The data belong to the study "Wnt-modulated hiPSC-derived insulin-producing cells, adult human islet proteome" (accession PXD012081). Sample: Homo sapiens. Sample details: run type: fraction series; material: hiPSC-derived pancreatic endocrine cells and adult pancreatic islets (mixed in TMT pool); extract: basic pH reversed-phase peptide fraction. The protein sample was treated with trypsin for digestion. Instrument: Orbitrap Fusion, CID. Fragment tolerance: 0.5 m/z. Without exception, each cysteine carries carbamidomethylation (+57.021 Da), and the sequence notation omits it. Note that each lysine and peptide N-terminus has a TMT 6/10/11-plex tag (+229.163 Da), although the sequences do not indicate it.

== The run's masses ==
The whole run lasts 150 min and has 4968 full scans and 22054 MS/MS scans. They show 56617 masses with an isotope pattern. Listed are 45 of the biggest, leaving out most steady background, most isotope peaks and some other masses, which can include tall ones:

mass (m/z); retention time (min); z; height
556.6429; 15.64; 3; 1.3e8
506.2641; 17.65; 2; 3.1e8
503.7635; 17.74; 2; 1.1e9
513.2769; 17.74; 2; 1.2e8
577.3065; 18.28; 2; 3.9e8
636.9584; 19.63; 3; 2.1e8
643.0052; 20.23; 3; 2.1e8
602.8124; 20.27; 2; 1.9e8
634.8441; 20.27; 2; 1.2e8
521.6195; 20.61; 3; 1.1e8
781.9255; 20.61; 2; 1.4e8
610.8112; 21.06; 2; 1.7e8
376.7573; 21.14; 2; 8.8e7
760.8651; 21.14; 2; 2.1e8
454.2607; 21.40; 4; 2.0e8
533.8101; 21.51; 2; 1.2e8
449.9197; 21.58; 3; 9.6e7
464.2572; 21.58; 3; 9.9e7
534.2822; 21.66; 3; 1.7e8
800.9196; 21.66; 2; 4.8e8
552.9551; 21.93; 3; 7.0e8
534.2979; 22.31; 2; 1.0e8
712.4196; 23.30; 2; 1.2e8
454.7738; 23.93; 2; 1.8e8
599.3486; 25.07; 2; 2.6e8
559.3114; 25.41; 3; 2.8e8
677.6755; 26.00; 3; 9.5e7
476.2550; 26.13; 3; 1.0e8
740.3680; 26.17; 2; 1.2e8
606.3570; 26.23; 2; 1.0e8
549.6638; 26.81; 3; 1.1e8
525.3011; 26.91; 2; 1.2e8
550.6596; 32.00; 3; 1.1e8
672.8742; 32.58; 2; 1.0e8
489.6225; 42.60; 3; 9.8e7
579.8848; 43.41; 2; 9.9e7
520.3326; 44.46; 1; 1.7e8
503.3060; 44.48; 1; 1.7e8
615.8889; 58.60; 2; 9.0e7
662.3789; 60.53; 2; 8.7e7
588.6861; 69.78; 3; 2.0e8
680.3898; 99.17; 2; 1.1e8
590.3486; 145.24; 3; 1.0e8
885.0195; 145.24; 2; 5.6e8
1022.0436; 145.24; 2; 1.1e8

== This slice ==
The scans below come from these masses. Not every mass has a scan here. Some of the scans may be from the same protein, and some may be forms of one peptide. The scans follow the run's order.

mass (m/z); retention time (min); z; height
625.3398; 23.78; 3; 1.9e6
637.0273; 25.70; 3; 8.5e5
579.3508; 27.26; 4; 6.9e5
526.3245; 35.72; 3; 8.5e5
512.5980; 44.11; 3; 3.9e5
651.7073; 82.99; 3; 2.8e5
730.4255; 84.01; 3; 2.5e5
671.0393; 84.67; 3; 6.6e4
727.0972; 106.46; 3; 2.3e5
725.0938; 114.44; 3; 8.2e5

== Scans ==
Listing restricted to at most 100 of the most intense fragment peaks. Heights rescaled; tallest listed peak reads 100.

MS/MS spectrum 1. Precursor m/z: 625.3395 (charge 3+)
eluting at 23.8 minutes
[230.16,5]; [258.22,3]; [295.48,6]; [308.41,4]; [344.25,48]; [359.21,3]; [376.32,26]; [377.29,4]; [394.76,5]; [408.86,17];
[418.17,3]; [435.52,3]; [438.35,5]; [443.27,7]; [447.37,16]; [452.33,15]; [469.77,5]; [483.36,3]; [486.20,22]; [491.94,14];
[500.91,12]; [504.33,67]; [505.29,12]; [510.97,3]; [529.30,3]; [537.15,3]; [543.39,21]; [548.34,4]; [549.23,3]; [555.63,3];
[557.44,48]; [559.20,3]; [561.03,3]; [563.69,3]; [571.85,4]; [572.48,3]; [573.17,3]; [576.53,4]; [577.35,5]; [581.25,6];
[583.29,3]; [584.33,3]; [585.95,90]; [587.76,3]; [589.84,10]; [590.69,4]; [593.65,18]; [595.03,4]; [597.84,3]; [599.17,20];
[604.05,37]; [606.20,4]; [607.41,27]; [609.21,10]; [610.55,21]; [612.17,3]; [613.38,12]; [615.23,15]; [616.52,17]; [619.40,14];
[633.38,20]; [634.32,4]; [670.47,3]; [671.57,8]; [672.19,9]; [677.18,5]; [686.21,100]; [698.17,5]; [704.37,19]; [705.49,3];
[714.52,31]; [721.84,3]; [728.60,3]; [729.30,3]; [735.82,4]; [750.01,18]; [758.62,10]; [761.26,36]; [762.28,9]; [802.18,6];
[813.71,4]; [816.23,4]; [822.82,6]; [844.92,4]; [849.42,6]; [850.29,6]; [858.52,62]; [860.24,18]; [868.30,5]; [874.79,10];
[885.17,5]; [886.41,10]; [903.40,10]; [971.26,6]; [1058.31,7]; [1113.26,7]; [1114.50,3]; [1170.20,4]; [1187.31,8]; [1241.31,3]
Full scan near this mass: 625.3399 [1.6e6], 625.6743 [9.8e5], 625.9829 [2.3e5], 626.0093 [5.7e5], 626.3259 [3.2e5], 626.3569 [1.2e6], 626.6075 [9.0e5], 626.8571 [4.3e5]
Peptide: ERGDESPLGAEGAK
How sure: confident, 99%
From: Paralemmin-3 (PALM3, A6NDB9)
Marked peaks: 344.25 -> b4++ | 376.32 -> y1+ | 377.29 -> y1+ iso1 | 408.86 -> b5++ | 447.37 -> y2+ | 452.33 -> b6++ | 486.20 -> y8++ | 491.94 -> b7-H2O++ | 500.91 -> b7++ | 504.33 -> y3+ | 505.29 -> y3+ iso1 | 557.44 -> b8++ | 585.95 -> b9++ | 619.40 -> p-H2O+++ | 633.38 -> y4+ | 634.32 -> y4+ iso1 | 671.57 -> y12-H2O++ | 686.21 -> b11++ | 704.37 -> y5+ | 705.49 -> y5+ iso1 | 714.52 -> b12++ | 750.01 -> b13++ | 758.62 -> y13++ | 761.26 -> y6+ | 762.28 -> y6+ iso1 | 886.41 -> b6-NH3+ | 903.40 -> b6+

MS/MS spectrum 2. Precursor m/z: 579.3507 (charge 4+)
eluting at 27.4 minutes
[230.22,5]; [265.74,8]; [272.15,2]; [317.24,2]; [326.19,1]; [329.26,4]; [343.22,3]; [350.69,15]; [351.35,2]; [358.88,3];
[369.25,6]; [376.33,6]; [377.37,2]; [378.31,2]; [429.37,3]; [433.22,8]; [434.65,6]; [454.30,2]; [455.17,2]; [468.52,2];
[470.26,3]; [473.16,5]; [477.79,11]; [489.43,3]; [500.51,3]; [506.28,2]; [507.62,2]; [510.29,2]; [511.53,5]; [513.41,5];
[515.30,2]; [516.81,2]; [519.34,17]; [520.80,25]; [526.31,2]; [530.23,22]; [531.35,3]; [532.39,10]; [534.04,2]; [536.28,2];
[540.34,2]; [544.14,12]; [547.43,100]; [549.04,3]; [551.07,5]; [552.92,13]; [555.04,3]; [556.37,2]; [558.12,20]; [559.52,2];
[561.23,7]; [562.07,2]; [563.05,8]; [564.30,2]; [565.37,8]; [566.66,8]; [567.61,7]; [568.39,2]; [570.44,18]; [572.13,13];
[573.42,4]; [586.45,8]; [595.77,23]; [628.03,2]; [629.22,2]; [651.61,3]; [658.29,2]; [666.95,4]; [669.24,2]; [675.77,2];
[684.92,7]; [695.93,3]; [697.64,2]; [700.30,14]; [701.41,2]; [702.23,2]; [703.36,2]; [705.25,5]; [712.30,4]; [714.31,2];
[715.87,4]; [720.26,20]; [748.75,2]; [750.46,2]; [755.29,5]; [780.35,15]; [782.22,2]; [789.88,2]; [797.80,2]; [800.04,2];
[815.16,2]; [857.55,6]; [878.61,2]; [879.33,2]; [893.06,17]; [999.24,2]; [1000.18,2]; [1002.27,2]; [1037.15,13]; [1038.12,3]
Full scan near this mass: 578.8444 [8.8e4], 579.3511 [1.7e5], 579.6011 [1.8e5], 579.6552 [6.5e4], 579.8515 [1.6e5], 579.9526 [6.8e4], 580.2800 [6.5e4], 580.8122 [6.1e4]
Peptide: KEVKEEEPGAPGK
How sure: confident, 99%
From: DNA ligase 1 (LIG1, P18858)
Marked peaks: 265.74 -> y3++ | 376.33 -> y1+ | 377.37 -> y1+ iso1 | 378.31 -> y6++ | 433.22 -> y2+ | 477.79 -> b6+++ | 520.80 -> b7+++ | 530.23 -> y3+ | 531.35 -> y3+ iso1 | 547.43 -> b8-H2O+++ or b8-NH3+++ | 572.13 -> y9++ or b9+++ | 595.77 -> b10+++ | 780.35 -> b7++ | 800.04 -> y11++ | 857.55 -> b9++ | 893.06 -> b10++

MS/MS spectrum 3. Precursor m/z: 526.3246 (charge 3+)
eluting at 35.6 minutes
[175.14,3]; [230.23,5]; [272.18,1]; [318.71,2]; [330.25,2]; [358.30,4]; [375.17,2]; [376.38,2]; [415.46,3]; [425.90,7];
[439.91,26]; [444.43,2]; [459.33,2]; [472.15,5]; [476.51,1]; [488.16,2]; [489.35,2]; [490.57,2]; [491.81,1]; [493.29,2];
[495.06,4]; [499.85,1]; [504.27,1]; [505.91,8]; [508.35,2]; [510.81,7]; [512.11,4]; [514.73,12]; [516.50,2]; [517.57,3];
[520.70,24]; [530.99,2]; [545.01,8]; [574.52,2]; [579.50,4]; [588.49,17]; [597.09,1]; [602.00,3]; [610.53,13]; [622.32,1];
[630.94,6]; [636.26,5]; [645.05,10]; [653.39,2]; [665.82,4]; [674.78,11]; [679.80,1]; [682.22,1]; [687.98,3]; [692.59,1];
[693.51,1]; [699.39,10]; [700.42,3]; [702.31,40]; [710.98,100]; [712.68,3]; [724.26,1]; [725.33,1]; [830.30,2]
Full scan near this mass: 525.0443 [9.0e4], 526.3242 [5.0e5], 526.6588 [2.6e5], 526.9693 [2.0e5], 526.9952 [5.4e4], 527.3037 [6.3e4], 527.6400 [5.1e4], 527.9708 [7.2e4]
Peptide: QYKPLSLNR
How sure: confident, 99%
From: Large ribosomal subunit protein uL15m (MRPL15, Q9P015)
Marked peaks: 175.14 -> y1+ | 358.30 -> b1+ | 439.91 -> b3++ | 489.35 -> y4+ | 493.29 -> a2+ | 520.70 -> p-H2O+++ | 545.01 -> b5++ | 588.49 -> b6++ | 610.53 -> y8++ | 645.05 -> b7++ | 699.39 -> y6+ | 700.42 -> y6+ iso1 | 702.31 -> b8++

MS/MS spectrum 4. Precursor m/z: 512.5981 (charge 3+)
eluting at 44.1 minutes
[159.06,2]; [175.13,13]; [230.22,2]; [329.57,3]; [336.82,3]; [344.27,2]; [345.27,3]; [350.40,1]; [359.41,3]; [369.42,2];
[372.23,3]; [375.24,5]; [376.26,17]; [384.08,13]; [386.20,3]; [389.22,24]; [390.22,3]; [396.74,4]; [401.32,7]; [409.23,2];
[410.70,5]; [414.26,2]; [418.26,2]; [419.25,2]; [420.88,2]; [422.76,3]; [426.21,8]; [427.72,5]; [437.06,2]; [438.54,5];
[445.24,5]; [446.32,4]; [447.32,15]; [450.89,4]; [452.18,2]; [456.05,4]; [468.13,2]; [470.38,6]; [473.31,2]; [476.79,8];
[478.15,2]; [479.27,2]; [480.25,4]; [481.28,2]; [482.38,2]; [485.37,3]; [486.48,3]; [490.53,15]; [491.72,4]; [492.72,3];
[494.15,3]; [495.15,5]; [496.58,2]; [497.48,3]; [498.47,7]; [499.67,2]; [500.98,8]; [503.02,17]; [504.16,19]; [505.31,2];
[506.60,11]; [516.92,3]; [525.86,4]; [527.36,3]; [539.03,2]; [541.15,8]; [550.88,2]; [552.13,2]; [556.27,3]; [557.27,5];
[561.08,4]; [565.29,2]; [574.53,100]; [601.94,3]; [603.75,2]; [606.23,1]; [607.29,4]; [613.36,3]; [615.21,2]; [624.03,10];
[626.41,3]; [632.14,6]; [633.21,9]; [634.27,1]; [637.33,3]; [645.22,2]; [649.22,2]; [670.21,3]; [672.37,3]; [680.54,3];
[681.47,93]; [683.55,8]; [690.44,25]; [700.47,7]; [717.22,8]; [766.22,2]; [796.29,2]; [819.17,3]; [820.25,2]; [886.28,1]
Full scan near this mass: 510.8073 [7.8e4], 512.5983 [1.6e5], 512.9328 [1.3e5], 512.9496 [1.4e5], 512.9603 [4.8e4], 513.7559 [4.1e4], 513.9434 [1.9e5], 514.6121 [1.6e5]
Peptide: RPFSWEDVDR
How sure: confident, 99%
From: Bromodomain-containing protein 1 (BRD1, O95696)
Marked peaks: 175.13 -> y1+ | 386.20 -> b1+ | 389.22 -> y3+ | 390.22 -> y3+ iso1 | 504.16 -> y4+ | 505.31 -> y4+ iso1 | 506.60 -> p-H2O+++ | 574.53 -> b7++ | 624.03 -> b8++ | 633.21 -> y5+ | 634.27 -> y5+ iso1 | 681.47 -> b9++ | 717.22 -> b4+

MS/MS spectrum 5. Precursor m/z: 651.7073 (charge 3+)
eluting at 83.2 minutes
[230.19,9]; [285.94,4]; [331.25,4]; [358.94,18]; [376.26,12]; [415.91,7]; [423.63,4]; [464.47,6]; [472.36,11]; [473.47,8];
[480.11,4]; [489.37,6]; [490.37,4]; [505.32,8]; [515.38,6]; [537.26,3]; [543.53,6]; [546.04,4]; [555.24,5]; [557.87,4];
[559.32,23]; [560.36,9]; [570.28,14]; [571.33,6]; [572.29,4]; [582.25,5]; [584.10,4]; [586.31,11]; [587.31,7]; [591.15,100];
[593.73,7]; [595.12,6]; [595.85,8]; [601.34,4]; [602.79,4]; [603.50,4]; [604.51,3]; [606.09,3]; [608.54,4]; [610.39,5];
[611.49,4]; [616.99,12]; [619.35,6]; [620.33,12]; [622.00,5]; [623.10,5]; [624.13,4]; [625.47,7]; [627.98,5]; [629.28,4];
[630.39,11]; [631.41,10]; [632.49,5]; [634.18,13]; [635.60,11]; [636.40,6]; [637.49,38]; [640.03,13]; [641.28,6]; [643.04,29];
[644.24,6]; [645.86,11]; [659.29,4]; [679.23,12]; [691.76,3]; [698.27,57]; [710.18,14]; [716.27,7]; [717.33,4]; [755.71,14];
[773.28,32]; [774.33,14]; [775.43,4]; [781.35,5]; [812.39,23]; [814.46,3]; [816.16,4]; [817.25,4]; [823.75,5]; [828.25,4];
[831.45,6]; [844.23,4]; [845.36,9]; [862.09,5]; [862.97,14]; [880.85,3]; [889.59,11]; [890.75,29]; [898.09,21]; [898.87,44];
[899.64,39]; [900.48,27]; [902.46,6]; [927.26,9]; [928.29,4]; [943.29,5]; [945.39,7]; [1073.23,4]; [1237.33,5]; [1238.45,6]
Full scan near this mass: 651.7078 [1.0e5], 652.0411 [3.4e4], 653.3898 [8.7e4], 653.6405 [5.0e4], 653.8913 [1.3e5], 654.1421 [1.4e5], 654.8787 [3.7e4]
Peptide: TLDVDATYEIAKR
How sure: confident, 99%
From: DNA ligase 1 (LIG1, P18858)
Marked peaks: 331.25 -> b1+ | 358.94 -> y4++ | 559.32 -> b3+ | 560.36 -> b3+ iso1 | 586.31 -> y3-NH3+ | 591.15 -> y8++ | 603.50 -> y3+ | 630.39 -> a4+ | 645.86 -> p-H2O+++ | 698.27 -> y10++ | 755.71 -> y11++ | 773.28 -> b5+ | 774.33 -> b5+ iso1 | 812.39 -> y12++ | 845.36 -> y5+ | 945.39 -> b7+

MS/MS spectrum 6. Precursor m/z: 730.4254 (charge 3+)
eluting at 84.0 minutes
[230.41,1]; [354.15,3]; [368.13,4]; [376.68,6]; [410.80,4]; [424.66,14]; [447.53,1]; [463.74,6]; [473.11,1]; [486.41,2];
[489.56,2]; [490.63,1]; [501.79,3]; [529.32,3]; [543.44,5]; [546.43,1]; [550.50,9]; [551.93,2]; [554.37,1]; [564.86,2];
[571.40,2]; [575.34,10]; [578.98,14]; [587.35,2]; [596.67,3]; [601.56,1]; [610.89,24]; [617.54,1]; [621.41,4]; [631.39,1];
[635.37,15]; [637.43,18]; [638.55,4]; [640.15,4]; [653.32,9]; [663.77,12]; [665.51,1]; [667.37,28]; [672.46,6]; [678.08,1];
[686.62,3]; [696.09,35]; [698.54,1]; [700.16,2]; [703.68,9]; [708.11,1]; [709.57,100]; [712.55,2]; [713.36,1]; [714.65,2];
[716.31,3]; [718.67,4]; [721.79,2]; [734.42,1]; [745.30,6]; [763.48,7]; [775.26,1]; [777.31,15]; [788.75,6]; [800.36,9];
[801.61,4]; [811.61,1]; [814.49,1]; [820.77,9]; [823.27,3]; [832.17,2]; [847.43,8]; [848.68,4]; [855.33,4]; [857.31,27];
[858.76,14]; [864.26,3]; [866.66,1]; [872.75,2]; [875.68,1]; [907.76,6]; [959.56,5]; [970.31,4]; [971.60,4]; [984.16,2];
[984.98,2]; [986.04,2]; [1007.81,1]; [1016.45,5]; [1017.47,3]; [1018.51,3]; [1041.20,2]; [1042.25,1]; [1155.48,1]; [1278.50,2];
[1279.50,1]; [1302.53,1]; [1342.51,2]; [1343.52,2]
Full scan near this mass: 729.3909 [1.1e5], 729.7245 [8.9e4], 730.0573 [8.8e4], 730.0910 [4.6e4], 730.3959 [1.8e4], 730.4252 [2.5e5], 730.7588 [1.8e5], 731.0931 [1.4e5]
Peptide: KFLPGM(ox)AIGYSSSK
How sure: confident, 99%
From: Spermidine synthase (SRM, P19623)
Marked peaks: 424.66 -> b3++ | 550.50 -> y3+ | 575.34 -> b6++ | 637.43 -> y4+ | 638.55 -> y4+ iso1 | 667.37 -> b8++ | 777.31 -> b10++ | 800.36 -> y5+ | 820.77 -> b11++ | 847.43 -> b3+ | 857.31 -> y6+ | 864.26 -> b12++ | 907.76 -> b13++

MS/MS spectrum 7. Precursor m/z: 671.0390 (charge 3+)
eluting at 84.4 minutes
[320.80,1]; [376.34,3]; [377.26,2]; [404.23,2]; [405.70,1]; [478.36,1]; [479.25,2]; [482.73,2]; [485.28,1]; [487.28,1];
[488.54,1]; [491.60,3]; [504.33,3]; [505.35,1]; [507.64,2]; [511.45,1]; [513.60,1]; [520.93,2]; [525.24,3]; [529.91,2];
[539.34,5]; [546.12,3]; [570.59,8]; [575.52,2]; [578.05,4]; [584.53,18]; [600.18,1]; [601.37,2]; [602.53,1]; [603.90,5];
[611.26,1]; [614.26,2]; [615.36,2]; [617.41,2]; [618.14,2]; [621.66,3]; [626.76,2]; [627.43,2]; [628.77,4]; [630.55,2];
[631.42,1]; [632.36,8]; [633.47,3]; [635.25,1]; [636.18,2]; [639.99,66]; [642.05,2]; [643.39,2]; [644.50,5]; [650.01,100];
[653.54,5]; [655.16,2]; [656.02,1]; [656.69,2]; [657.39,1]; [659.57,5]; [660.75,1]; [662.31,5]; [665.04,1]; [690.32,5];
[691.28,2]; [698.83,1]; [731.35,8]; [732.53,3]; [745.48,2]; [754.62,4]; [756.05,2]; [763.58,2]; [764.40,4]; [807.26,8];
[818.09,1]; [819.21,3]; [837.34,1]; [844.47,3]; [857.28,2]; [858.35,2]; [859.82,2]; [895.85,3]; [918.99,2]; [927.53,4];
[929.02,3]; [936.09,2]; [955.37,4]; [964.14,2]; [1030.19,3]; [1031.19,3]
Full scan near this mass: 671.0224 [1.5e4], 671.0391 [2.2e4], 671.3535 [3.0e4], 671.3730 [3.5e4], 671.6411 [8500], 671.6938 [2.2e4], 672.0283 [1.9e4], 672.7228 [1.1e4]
Peptide: LEEAWGDHLVQQK
How sure: fairly confident, 85%
From: Intraflagellar transport protein 172 homolog (IFT172, Q9UG01)
Marked peaks: 376.34 -> y1+ | 504.33 -> y2+ | 505.35 -> y2+ iso1 | 584.53 -> b8++ | 632.36 -> y3+ | 633.47 -> y3+ iso1 | 690.32 -> b10++ | 731.35 -> y4+ | 732.53 -> y4+ iso1 | 844.47 -> y5+

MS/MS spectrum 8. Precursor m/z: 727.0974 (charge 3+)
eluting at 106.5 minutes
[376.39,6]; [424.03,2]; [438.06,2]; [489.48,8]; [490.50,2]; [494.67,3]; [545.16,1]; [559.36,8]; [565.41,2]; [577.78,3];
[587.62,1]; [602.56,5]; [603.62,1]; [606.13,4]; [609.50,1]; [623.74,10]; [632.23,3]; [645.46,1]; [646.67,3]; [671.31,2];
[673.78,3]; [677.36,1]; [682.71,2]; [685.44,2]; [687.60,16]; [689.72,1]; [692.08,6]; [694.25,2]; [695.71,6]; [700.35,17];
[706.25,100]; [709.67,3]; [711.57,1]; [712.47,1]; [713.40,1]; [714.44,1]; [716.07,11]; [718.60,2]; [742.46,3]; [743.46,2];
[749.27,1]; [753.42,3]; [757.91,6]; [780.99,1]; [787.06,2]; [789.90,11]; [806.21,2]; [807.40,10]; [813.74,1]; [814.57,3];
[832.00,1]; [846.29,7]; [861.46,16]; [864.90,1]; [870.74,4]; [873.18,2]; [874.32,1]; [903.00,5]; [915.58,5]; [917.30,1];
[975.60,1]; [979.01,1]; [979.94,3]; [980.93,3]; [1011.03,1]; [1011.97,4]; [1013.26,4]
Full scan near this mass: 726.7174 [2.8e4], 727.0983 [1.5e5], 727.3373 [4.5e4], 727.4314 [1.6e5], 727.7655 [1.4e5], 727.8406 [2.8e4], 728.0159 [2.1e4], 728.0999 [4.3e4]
Peptide: KTWLEEQGM(ox)ILK
How sure: confident, 99%
From: DNA ligase 1 (LIG1, P18858)
Marked peaks: 376.39 -> y1+ | 489.48 -> y2+ | 490.50 -> y2+ iso1 | 602.56 -> y3+ | 603.62 -> y3+ iso1 | 623.74 -> b6++ | 687.60 -> b7++ | 716.07 -> b8++ | 789.90 -> b9++ | 846.29 -> b10++

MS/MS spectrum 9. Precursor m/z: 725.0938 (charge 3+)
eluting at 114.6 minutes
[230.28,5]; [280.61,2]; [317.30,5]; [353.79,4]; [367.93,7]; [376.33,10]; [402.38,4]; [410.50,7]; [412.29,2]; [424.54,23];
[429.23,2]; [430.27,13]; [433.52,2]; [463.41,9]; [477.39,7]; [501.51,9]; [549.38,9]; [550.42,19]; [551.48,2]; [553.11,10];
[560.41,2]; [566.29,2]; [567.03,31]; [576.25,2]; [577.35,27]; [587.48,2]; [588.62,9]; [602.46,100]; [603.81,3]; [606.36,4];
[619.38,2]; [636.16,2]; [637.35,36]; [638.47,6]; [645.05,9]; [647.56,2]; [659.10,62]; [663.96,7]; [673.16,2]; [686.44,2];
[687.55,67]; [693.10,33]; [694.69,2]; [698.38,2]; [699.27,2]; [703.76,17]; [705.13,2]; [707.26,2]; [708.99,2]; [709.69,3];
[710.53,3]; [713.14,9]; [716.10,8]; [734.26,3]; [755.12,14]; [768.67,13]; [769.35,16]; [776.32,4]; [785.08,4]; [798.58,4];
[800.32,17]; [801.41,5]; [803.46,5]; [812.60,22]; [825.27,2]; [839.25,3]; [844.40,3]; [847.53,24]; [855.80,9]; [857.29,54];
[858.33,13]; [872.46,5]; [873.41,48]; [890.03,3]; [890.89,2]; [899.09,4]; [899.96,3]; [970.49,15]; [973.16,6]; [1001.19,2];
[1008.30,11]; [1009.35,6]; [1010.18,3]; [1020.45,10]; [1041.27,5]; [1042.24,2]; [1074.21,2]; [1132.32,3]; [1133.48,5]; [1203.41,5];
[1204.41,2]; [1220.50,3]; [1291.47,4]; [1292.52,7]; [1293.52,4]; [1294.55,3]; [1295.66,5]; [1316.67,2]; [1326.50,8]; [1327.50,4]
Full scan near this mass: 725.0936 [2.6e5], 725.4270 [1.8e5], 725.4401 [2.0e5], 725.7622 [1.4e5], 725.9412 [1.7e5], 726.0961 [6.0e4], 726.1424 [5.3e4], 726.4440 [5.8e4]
Compared with scan 6, the neutral mass is about 15.99 Da lighter. Recurring here: that scan's b3+, b3++, y3+, y4+, y5+ and y6+. Shifted by that mass, divided by the ion's charge: scan 6's b6++ to 567.03, b8++ to 659.10, b10++ to 769.35, b11++ to 812.60, b12++ to 855.80.
Peptide: KFLPGMAIGYSSSK
How sure: confident, 99%
From: Spermidine synthase (SRM, P19623)
Marked peaks: 376.33 -> y1+ | 424.54 -> b3++ | 463.41 -> y2+ | 501.51 -> b5++ | 550.42 -> y3+ | 551.48 -> y3+ iso1 | 567.03 -> b6++ | 587.48 -> b1+ | 602.46 -> b7++ | 637.35 -> y4+ | 638.47 -> y4+ iso1 | 659.10 -> b8++ | 663.96 -> y11++ | 687.55 -> b9++ | 769.35 -> b10++ | 800.32 -> y5+ | 801.41 -> y5+ iso1 | 812.60 -> b11++ | 847.53 -> b3+ | 855.80 -> b12++ | 857.29 -> y6+ | 858.33 -> y6+ iso1 | 970.49 -> y7+ | 1326.50 -> y11+ | 1327.50 -> y11+ iso1

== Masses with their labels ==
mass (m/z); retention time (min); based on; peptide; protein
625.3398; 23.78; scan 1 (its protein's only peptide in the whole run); ERGDESPLGAEGAK; PALM3 (rests on one peptide)
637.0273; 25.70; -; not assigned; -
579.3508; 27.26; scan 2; KEVKEEEPGAPGK; LIG1
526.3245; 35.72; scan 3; QYKPLSLNR; MRPL15
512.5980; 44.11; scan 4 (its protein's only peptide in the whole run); RPFSWEDVDR; BRD1 (rests on one peptide)
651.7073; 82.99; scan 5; TLDVDATYEIAKR; LIG1
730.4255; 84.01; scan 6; KFLPGM(ox)AIGYSSSK; SRM
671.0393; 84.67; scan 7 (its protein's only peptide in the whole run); LEEAWGDHLVQQK; IFT172 (rests on one peptide)
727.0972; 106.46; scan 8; KTWLEEQGM(ox)ILK; LIG1
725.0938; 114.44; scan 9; KFLPGMAIGYSSSK; SRM

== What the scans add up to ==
- Scans 2, 5 and 8: 3 peptides of DNA ligase 1 (LIG1, P18858). These scans cover residues 241-253, 493-504 and 726-738 of its 919 residues.